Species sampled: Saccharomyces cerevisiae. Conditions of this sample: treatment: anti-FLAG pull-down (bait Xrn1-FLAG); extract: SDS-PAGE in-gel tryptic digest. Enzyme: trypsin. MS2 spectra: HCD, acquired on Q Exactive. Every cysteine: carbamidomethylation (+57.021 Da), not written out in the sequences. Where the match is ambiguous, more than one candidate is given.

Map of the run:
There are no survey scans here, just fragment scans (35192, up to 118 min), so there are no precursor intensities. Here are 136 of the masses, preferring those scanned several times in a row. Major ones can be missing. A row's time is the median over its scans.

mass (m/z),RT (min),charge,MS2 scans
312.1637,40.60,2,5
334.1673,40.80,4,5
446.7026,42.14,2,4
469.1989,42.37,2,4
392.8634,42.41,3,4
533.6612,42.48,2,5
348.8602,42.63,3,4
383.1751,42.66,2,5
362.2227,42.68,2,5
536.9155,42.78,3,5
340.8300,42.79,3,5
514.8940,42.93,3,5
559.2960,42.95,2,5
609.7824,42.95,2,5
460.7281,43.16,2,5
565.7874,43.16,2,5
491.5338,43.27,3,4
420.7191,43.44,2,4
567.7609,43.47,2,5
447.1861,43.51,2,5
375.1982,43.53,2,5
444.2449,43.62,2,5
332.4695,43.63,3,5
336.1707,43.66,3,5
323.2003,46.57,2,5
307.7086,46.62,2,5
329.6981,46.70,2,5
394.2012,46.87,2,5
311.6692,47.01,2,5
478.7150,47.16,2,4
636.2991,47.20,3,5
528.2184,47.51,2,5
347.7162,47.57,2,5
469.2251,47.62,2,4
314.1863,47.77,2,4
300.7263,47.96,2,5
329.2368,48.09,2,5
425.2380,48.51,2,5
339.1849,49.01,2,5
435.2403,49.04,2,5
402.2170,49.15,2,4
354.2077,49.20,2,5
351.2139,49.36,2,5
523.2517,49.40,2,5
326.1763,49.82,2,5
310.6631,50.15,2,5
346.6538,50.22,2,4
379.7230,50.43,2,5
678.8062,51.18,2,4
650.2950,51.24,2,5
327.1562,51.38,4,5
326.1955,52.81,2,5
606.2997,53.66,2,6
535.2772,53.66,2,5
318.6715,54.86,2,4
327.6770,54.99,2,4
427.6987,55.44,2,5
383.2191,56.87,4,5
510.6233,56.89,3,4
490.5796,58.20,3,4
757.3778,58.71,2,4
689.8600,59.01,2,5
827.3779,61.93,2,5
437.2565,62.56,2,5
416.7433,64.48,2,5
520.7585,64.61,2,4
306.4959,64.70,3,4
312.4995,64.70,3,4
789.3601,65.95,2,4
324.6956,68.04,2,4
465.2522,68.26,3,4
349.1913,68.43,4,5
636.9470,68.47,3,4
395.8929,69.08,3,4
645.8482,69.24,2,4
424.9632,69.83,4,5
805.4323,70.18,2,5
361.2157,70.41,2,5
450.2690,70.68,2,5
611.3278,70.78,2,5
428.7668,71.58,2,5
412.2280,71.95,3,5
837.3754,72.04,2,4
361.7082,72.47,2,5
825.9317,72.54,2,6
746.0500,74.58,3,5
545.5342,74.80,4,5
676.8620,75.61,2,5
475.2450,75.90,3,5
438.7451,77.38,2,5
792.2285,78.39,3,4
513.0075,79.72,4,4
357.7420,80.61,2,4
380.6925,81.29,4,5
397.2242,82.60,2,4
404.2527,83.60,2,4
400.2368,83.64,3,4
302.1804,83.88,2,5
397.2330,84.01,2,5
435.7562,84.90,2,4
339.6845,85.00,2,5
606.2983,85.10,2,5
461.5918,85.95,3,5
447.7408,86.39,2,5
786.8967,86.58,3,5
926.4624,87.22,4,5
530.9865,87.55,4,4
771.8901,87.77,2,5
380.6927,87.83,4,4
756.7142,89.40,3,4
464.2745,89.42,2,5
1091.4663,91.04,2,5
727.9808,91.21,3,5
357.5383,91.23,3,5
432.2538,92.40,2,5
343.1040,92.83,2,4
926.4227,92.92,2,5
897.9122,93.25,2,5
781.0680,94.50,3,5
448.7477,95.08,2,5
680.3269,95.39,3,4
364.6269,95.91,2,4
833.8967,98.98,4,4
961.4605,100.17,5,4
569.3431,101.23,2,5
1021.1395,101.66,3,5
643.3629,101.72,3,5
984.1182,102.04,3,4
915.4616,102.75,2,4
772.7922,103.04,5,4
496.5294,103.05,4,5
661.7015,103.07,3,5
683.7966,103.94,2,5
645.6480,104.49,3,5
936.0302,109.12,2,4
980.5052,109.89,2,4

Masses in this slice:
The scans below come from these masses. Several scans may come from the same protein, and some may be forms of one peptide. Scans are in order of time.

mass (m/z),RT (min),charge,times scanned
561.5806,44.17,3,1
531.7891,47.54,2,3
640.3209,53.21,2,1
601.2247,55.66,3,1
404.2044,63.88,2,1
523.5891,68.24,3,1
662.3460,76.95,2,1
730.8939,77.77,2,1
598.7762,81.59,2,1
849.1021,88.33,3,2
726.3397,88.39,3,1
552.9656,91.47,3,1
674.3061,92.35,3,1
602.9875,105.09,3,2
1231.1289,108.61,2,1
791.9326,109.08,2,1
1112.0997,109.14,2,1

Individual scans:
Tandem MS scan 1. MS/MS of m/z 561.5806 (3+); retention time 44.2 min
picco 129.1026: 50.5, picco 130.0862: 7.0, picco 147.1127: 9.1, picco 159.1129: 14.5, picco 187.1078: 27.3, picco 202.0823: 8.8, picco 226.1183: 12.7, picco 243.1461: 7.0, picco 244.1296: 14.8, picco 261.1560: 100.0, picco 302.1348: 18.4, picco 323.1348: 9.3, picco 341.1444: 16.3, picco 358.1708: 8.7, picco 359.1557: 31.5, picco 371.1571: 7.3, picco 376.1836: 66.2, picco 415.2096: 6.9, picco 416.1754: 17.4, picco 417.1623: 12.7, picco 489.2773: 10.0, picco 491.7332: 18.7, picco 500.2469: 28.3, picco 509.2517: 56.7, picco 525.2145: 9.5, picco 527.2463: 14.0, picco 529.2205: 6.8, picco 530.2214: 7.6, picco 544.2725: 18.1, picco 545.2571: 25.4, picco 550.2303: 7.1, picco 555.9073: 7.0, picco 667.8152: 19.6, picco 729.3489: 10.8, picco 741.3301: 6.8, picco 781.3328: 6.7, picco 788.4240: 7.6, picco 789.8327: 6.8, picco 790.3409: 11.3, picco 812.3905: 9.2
Identified fragments:
y1 +K: 147.1127
y7: 788.4240
y12++: 667.8152
y13++ +M(ox): 741.3301
b2 +NS: 202.0823
y1-H2O: 129.1026
y1-NH3: 130.0862
prec-NH3+++: 555.9073
Sequence: NSM(ox)NEESSGNVNKEK (90%)

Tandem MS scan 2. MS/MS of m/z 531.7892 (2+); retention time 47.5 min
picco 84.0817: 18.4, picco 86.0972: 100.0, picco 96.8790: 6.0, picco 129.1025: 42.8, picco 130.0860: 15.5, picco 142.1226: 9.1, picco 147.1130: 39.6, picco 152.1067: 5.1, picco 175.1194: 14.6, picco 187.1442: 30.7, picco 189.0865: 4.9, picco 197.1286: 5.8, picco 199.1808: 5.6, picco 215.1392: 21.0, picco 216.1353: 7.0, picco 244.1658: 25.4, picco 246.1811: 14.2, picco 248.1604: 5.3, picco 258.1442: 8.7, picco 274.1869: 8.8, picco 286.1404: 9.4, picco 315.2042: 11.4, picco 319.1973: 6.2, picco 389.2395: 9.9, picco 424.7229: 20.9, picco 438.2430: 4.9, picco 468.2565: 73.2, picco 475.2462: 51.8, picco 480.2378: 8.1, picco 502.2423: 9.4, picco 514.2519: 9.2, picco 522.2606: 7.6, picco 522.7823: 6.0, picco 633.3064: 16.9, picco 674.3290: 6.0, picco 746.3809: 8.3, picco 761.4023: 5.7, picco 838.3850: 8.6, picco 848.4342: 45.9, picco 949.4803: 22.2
Identified fragments:
y1 +K: 147.1130
y3 +LE: 389.2395
y5 +ED: 633.3064
y6 +K: 761.4023
y7 +S: 848.4342
y7++: 424.7229
y8 +T: 949.4803
y8++: 475.2462
b2 +IT: 215.1392
b6: 674.3290
y1-H2O: 129.1025
y1-NH3: 130.0860
y2-H2O: 258.1442
b2-H2O: 197.1286
a2: 187.1442
prec-H2O++: 522.7823
internal TS: 189.0865
internal SK: 216.1353
immonium K-NH3: 84.0817
immonium L/I: 86.0972
Sequence: ITSKEDLEK (99%)

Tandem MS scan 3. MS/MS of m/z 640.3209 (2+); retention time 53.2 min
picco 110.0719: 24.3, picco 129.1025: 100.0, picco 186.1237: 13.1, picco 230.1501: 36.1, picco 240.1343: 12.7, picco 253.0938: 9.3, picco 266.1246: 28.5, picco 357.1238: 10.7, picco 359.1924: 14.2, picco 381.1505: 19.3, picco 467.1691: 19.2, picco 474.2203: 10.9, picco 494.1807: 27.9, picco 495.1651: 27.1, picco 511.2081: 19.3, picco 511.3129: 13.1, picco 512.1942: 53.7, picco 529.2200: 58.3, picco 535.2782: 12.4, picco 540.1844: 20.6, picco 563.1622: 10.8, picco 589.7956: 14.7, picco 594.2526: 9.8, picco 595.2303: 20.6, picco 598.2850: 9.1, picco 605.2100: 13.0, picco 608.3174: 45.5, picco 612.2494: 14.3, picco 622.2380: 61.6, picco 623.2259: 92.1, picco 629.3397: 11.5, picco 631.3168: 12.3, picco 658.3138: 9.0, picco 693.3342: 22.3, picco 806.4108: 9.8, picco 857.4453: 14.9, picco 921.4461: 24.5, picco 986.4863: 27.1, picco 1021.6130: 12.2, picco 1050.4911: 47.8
Identified fragments:
y6: 693.3342
y8 +DI: 921.4461
y9 +E: 1050.4911
y10++ +K: 589.7956
b2 +TK: 230.1501
b3 +E: 359.1924
b4 +D: 474.2203
y6-CH4SO: 629.3397
y8-CH4SO: 857.4453
y9-CH4SO: 986.4863
prec-CH4SO++: 608.3174
prec-H2O++: 631.3168
Sequence: TKEDINASVM(ox)R (99%)

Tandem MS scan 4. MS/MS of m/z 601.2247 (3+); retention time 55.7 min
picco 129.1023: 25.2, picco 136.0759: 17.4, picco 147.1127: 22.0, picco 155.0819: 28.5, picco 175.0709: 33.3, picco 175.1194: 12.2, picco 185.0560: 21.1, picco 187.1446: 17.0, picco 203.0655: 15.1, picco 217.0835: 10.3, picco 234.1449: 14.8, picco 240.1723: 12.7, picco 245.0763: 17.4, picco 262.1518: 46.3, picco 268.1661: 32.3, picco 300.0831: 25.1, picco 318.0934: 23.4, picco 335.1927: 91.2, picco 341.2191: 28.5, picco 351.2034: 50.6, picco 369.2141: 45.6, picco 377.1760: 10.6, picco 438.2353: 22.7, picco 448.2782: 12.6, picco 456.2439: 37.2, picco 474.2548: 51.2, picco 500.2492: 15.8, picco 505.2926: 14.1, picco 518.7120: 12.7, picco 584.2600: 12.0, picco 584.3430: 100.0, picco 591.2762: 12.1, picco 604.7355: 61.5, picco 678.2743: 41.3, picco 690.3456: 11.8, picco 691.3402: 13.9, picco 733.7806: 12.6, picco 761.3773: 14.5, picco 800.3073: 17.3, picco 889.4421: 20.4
Identified fragments:
y1 +R: 175.1194
y2 +S: 262.1518
y3 +D: 377.1760
y6 +GEK: 691.3402
y9++ +DDD: 518.7120
y11++ +GD: 604.7355
y12++ +F: 678.2743
y14++ +DE: 800.3073
b2 +DS: 203.0655
b3 +D: 318.0934
y13-H2O++: 733.7806
b2-H2O: 185.0560
b3-H2O: 300.0831
a2: 175.0709
Sequence: DSDEFGDDDDGEKDSR (99%)

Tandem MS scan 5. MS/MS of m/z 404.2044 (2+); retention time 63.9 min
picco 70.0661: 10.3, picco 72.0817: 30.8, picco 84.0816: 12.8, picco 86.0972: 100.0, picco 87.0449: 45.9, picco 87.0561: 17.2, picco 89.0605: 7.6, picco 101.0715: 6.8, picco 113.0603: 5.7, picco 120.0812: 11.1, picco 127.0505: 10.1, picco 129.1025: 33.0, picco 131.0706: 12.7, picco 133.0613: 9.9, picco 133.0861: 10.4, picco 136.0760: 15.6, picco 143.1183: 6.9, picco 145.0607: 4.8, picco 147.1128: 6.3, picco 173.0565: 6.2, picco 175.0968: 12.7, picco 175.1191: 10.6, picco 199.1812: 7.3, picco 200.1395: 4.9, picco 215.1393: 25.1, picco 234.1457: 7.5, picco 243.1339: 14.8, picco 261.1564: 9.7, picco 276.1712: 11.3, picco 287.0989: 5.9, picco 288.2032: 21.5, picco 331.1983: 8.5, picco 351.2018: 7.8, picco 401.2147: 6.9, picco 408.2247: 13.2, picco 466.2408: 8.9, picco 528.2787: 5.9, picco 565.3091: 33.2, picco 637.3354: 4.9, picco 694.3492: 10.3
Identified fragments:
y1 +N: 133.0613
y2 +K: 261.1564
y3 +F: 408.2247
b2 +GD: 173.0565
b3 +N: 287.0989
a2: 145.0607
immonium K-NH3: 84.0816
immonium L/I: 86.0972
immonium N: 87.0561
immonium F: 120.0812
Sequence: GDNIFKN (98%)

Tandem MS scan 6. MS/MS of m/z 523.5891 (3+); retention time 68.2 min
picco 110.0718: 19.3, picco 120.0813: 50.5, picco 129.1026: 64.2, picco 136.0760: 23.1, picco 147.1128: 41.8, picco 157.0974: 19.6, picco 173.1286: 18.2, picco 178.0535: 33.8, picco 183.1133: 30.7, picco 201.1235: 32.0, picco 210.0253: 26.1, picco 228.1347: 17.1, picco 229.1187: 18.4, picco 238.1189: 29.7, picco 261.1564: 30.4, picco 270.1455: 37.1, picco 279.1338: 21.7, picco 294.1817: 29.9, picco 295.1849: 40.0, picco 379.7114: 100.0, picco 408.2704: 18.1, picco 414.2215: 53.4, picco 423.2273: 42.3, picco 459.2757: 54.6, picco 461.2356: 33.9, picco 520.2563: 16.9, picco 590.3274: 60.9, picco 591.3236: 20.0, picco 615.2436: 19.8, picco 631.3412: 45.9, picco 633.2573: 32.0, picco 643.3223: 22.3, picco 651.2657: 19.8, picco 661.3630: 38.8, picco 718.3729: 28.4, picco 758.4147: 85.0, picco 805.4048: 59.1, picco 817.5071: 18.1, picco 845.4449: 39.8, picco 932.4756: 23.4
Identified fragments:
y1 +K: 147.1128
y2 +N: 261.1564
y4 +AE: 461.2356
y6 +GL: 631.3412
y7 +S: 718.3729
y8 +S: 805.4048
b6: 651.2657
y1-H2O: 129.1026
b6-H2O: 633.2573
Sequence: TM(ox)AETTISSGLAENK (99%)
Likely co-fragmented peptide: LSSPATLNSR (2+, m/z 523.29): b2 201.1235, y5 590.3274, y6 661.3630, y7 758.4147, y8 845.4449, y9 932.4756

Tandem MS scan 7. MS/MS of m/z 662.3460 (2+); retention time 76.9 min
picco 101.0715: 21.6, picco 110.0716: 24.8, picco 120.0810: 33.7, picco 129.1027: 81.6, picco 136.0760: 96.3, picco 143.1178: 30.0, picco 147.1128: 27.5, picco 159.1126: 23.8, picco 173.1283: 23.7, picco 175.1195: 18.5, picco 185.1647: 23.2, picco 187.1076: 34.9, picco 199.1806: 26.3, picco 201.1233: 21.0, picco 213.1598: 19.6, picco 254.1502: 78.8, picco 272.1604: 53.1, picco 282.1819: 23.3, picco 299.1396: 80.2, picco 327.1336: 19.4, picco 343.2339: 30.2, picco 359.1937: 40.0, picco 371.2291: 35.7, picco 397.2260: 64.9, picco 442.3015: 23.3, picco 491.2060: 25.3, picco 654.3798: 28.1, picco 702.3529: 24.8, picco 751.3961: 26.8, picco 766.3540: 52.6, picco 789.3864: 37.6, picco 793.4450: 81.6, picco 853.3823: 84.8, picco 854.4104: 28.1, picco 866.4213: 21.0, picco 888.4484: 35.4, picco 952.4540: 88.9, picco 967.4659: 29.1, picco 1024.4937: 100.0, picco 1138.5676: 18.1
Identified fragments:
y1 +K: 147.1128
y7: 751.3961
y8 +D: 866.4213
y9 +T: 967.4659
y10 +G: 1024.4937
b2 +VS: 187.1076
y1-H2O: 129.1027
b3-H2O: 282.1819
b9-H2O: 888.4484
a2: 159.1126
internal IGT-H2O: 254.1502
internal IGT: 272.1604
internal SIGT: 359.1937
immonium Y: 136.0760
Sequence: VSIGTDAVYAAEK (99%)

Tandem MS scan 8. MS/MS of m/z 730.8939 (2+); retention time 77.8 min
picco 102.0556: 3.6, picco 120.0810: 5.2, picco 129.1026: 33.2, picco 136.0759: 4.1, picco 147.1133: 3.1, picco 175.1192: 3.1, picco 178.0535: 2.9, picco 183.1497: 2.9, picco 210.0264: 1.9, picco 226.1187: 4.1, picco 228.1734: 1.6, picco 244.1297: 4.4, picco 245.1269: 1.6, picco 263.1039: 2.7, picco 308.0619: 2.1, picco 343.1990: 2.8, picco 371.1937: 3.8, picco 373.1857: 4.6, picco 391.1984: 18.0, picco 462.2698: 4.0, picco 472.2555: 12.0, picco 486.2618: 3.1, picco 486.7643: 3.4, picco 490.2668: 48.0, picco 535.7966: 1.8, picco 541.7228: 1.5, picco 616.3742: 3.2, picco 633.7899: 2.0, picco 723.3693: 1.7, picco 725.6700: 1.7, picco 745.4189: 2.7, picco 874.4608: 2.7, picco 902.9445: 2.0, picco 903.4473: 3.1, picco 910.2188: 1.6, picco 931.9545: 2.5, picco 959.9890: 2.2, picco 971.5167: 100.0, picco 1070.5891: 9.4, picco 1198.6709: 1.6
Identified fragments:
y1 +R: 175.1192
y5: 616.3742
y6 +E: 745.4189
y7 +E: 874.4608
y8 +P: 971.5167
y8++: 486.2618
y9 +V: 1070.5891
y9++: 535.7966
y10 +K: 1198.6709
b2 +FD: 263.1039
b3 +K: 391.1984
b4 +V: 490.2668
b3-H2O: 373.1857
b4-H2O: 472.2555
a4: 462.2698
internal DK: 244.1297
internal DKV: 343.1990
immonium E: 102.0556
immonium F: 120.0810
y8++ iso1: 486.7643
Sequence: FDKVPEESIQLR (99%)

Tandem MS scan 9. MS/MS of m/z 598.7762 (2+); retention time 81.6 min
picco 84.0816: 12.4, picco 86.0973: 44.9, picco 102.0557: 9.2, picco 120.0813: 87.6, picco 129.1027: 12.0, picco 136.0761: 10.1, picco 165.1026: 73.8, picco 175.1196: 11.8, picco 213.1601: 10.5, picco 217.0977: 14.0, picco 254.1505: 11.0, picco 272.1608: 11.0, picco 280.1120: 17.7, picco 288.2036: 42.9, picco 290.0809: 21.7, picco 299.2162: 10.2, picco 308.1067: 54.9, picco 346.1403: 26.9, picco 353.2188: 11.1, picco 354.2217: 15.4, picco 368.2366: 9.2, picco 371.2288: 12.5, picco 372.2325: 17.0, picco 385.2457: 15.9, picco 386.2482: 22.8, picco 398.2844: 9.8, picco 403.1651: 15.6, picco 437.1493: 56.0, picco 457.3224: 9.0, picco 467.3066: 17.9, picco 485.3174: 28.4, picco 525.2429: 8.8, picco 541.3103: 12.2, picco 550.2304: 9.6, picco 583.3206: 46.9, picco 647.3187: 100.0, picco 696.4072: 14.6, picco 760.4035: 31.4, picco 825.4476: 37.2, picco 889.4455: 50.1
Identified fragments:
y1 +R: 175.1196
y2 +L: 288.2036
y5 +PM(ox)D: 647.3187
y6 +L: 760.4035
y7 +E: 889.4455
y8++ +C: 525.2429
b2 +FC: 308.1067
b3 +E: 437.1493
b4 +L: 550.2304
y5-CH4SO: 583.3206
y6-CH4SO: 696.4072
y7-CH4SO: 825.4476
a2: 280.1120
internal CE: 290.0809
internal CEL: 403.1651
immonium L/I: 86.0973
immonium E: 102.0557
immonium F: 120.0813
Sequence: FCELPM(ox)DLR (99%)

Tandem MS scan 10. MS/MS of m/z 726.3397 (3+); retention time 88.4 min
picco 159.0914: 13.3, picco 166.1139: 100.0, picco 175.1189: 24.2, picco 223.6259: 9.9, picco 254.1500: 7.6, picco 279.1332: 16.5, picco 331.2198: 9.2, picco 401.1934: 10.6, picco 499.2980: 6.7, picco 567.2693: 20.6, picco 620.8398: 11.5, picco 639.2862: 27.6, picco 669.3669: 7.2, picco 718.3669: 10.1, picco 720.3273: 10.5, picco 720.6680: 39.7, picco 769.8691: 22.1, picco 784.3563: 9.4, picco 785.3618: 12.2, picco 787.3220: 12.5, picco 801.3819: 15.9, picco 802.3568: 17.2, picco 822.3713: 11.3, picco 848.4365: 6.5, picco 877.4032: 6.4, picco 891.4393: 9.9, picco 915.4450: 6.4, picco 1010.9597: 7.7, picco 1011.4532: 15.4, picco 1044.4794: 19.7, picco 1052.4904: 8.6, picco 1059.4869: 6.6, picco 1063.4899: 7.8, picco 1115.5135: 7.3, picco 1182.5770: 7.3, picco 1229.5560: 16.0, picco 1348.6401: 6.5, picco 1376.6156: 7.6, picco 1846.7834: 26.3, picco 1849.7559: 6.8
Identified fragments:
y1 +R: 175.1189
y2 +R: 331.2198
y2++: 166.1139
y3++ +D: 223.6259
y6 +PEE: 801.3819
y6++: 401.1934
y9++ +ANF: 567.2693
y12++ +YIE: 769.8691
y16++: 1010.9597
b5: 639.2862
b6 +Y: 802.3568
b7 +I: 915.4450
b8 +E: 1044.4794
b9 +A: 1115.5135
b10 +N: 1229.5560
b11 +F: 1376.6156
b15: 1846.7834
prec-H2O+++: 720.3273
prec-NH3+++: 720.6680
y16++ iso1: 1011.4532
Sequence: RFGYDYIEANFPEEDRR (99%)

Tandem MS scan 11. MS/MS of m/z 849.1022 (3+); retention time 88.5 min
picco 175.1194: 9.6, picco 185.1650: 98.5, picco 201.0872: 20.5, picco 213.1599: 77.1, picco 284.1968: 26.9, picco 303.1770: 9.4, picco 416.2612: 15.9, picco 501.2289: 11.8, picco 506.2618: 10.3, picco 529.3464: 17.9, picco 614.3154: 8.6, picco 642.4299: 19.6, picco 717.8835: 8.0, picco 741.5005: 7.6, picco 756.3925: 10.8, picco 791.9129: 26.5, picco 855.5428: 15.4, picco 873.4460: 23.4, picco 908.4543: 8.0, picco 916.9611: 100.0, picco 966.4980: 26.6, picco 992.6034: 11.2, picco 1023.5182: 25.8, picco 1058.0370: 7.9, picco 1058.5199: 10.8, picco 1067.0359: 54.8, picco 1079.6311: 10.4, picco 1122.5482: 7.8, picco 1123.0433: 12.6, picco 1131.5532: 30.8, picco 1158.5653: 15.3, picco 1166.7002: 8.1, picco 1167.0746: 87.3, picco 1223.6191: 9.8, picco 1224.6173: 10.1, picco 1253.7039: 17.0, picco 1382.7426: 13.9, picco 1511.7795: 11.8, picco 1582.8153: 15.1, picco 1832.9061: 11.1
Identified fragments:
y1 +R: 175.1194
y2 +Q: 303.1770
y3 +L: 416.2612
y4 +L: 529.3464
y5 +L: 642.4299
y6 +V: 741.5005
y7 +N: 855.5428
y8 +H: 992.6034
y9 +S: 1079.6311
y11 +SS: 1253.7039
y12 +E: 1382.7426
y13 +E: 1511.7795
y13++: 756.3925
y14 +A: 1582.8153
y14++: 791.9129
y15++ +Y: 873.4460
y16 +S: 1832.9061
y16++: 916.9611
y17++ +V: 966.4980
y18++ +N: 1023.5182
y19++ +S: 1067.0359
y20++ +E: 1131.5532
y21++ +A: 1167.0746
y22++ +L: 1223.6191
b2 +VL: 213.1599
b3 +A: 284.1968
b6 +ESN: 614.3154
y16-NH3++: 908.4543
y19-H2O++: 1058.0370
y19-NH3++: 1058.5199
y20-H2O++: 1122.5482
y20-NH3++: 1123.0433
y21-NH3++: 1158.5653
a2: 185.1650
internal AE: 201.0872
Sequence: VLAESNVSYAEESSSHNVLLLQR (99%)

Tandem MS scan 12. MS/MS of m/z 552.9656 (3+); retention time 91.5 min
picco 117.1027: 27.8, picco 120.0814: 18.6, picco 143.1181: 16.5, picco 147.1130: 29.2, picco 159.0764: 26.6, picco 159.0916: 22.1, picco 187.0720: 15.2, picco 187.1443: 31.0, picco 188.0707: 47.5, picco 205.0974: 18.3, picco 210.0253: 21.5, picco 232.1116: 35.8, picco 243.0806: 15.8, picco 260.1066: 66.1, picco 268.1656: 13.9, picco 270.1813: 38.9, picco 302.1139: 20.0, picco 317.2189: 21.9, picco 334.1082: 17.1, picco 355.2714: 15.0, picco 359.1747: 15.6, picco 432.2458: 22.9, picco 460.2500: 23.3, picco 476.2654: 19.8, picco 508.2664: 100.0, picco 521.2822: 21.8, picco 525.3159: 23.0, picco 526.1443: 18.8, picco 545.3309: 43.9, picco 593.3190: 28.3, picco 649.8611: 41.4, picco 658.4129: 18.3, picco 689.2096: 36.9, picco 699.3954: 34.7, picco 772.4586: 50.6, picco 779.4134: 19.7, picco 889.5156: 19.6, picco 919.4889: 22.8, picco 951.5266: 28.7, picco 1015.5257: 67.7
Identified fragments:
y1 +K: 147.1130
y8: 1015.5257
y8++: 508.2664
y10++ +GL: 593.3190
y11++ +L: 649.8611
y12++ +V: 699.3954
y13++ +C: 779.4134
b2 +VC: 260.1066
b3 +V: 359.1747
y8-CH4SO: 951.5266
y8-CH4SO++: 476.2654
a2: 232.1116
internal GLP: 268.1656
internal VLG: 270.1813
Sequence: VCVLGLPEELM(ox)RPK (90%)
Likely co-fragmented peptide: DAM(ox)NLLDGIK (2+, m/z 553.28): b2 187.0720, y3 317.2189, b3 334.1082, y4 432.2458, y5 545.3309, y6 658.4129, y7 772.4586, y8 919.4889

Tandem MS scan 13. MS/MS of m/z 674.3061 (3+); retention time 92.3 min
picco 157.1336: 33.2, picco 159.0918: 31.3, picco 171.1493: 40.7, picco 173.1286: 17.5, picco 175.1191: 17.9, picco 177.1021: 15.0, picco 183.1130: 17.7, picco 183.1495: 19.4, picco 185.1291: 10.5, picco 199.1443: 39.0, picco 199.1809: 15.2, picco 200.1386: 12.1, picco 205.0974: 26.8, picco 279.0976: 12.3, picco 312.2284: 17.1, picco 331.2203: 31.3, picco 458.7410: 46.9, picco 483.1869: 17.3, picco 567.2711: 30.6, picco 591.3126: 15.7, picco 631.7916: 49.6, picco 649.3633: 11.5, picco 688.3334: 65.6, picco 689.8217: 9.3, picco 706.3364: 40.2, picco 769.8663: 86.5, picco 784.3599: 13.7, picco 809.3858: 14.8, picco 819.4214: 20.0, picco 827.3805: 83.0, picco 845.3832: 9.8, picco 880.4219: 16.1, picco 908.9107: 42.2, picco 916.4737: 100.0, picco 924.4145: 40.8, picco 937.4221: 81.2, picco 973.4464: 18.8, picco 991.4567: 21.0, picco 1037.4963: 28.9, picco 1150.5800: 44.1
Compared with scan 10, this peptide measures about 156.10 Da lighter. The peaks in common include scan 10's y1, y2, y9++ and y12++. Moved by the same mass: that scan's b5 to 483.1869 (b4 here).
Identified fragments:
y1 +R: 175.1191
y2 +R: 331.2203
y9++: 567.2711
y10++ +E: 631.7916
y11++ +I: 688.3334
y12++ +Y: 769.8663
y13++ +D: 827.3805
y14++ +Y: 908.9107
y15++ +G: 937.4221
b2 +FG: 205.0974
b4 +YD: 483.1869
y6-NH3: 784.3599
a2: 177.1021
internal YD: 279.0976
Sequence: FGYDYIEANFPEEDRR (99%)

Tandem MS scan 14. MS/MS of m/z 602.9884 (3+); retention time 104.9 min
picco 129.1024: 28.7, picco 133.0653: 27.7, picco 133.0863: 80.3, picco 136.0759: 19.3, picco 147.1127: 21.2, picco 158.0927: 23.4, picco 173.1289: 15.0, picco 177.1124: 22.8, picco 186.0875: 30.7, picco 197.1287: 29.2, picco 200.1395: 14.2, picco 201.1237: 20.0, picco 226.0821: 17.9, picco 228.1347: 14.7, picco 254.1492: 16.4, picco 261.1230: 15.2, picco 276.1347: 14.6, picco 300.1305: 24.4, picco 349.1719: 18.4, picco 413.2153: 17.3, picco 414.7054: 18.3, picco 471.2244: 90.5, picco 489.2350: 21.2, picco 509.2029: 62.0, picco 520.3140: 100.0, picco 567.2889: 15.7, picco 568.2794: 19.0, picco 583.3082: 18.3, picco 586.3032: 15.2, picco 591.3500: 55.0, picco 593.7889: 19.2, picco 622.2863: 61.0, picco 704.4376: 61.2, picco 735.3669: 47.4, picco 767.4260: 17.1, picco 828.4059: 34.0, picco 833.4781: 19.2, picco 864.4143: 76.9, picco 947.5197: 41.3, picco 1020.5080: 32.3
Identified fragments:
y1 +K: 147.1127
y4 +PYI: 520.3140
y5 +A: 591.3500
y6 +L: 704.4376
y7 +E: 833.4781
y8 +N: 947.5197
b2 +NA: 186.0875
b3 +N: 300.1305
b4 +L: 413.2153
y1-H2O: 129.1024
b6-H2O: 567.2889
a2: 158.0927
immonium Y: 136.0759
Sequence: NANLATFQNELAPYIK (90%)

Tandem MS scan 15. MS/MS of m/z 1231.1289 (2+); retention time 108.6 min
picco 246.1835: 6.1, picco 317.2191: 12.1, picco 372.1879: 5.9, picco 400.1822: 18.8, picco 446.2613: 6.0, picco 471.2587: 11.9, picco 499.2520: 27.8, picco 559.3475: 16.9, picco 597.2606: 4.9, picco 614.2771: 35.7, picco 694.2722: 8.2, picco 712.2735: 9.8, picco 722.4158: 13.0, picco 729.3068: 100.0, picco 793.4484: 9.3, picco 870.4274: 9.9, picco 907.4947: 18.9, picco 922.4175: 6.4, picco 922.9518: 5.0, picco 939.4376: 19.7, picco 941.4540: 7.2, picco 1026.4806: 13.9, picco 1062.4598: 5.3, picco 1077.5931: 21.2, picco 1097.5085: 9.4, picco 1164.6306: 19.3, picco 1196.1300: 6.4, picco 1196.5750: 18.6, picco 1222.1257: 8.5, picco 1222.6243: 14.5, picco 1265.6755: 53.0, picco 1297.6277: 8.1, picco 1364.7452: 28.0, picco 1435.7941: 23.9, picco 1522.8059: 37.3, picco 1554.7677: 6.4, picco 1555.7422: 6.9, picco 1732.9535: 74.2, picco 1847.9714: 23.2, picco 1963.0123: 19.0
Identified fragments:
y2 +VK: 246.1835
y3 +A: 317.2191
y4 +E: 446.2613
y5 +L: 559.3475
y6 +Y: 722.4158
y7 +A: 793.4484
y8 +N: 907.4947
y10 +GI: 1077.5931
y11 +S: 1164.6306
y12 +T: 1265.6755
y13 +V: 1364.7452
y14 +A: 1435.7941
y15 +S: 1522.8059
y17 +PL: 1732.9535
y18 +D: 1847.9714
y19 +D: 1963.0123
b4: 400.1822
b5 +V: 499.2520
b6 +D: 614.2771
b7 +D: 729.3068
b9 +PL: 939.4376
b10 +S: 1026.4806
b11 +A: 1097.5085
b12 +V: 1196.5750
b13 +T: 1297.6277
b16 +SGI: 1554.7677
b6-NH3: 597.2606
b7-NH3: 712.2735
b9-NH3: 922.4175
a4: 372.1879
a5: 471.2587
prec-H2O++: 1222.1257
prec-NH3++: 1222.6243
Sequence: PSTNVDDPLSAVTSGINAYLEAVK (99%)

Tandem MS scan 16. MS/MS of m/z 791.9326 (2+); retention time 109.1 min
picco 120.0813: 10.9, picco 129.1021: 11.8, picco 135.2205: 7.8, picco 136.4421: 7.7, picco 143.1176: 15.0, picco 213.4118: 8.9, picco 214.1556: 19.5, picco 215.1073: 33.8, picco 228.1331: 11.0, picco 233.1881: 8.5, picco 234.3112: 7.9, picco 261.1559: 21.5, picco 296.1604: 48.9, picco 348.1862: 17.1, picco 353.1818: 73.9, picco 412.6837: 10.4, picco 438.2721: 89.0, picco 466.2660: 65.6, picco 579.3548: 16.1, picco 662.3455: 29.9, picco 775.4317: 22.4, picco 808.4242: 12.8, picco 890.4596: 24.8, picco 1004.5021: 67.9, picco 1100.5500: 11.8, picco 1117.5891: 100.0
Identified fragments:
y2 +NK: 261.1559
y3 +S: 348.1862
y6 +SNL: 662.3455
y7 +L: 775.4317
y8 +D: 890.4596
y9 +N: 1004.5021
y10 +L: 1117.5891
b3 +(pyro)-QLA: 296.1604
b4 +G: 353.1818
b5 +I: 466.2660
b6 +L: 579.3548
b8 +ND: 808.4242
y1-H2O: 129.1021
y10-NH3: 1100.5500
a5: 438.2721
internal LN: 228.1331
Sequence: (pyro)-QLAGILNDLSNLSNK (90%)

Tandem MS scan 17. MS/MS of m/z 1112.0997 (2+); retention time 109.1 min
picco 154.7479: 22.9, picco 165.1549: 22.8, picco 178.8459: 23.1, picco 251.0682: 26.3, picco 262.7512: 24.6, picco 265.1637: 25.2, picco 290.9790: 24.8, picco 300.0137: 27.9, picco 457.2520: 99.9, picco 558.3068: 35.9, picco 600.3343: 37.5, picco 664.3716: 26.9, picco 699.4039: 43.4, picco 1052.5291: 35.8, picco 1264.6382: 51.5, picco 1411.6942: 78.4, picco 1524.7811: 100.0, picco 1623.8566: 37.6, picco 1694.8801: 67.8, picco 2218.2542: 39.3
Identified fragments:
y4: 457.2520
y5 +T: 558.3068
y11: 1264.6382
y12 +F: 1411.6942
y13 +L: 1524.7811
y14 +V: 1623.8566
y15 +A: 1694.8801
b6: 600.3343
b7 +V: 699.4039
Sequence: STNLLAVLFNVYTQTTPNAR (90%)

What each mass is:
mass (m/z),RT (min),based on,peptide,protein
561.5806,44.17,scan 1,NSM(ox)NEESSGNVNKEK,RRP12
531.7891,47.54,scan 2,ITSKEDLEK,RRP12
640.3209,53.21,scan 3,TKEDINASVM(ox)R,RRP12
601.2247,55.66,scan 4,DSDEFGDDDDGEKDSR,RRP12
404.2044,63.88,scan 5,GDNIFKN,YTM1
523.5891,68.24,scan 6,TM(ox)AETTISSGLAENK,RRP12
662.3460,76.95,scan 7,VSIGTDAVYAAEK,HIS7
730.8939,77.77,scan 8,FDKVPEESIQLR,RRP12
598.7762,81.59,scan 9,FCELPM(ox)DLR,RRP12
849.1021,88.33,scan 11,VLAESNVSYAEESSSHNVLLLQR,RRP12
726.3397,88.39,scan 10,RFGYDYIEANFPEEDRR,RRP12
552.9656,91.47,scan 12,VCVLGLPEELM(ox)RPK,RRP12
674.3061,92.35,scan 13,FGYDYIEANFPEEDRR,RRP12
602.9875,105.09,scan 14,NANLATFQNELAPYIK,RRP12
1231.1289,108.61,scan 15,PSTNVDDPLSAVTSGINAYLEAVK,RRP12
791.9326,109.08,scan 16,(pyro)-QLAGILNDLSNLSNK,RRP12
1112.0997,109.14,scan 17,STNLLAVLFNVYTQTTPNAR,RRP12

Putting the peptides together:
- Scans 1, 2, 3, 4, 6, 8, 9, 10, 11, 12, 13, 14, 15, 16 and 17: 15 peptides of Ribosomal RNA-processing protein 12 (RRP12, Q12754). These scans cover residues 211-225, 232-242, 293-307, 523-538, 544-555, 571-579, 610-632, 649-668, 681-689, 700-714, 952-965, 998-1014, 1143-1166 and 1185-1200 of its 1228 residues.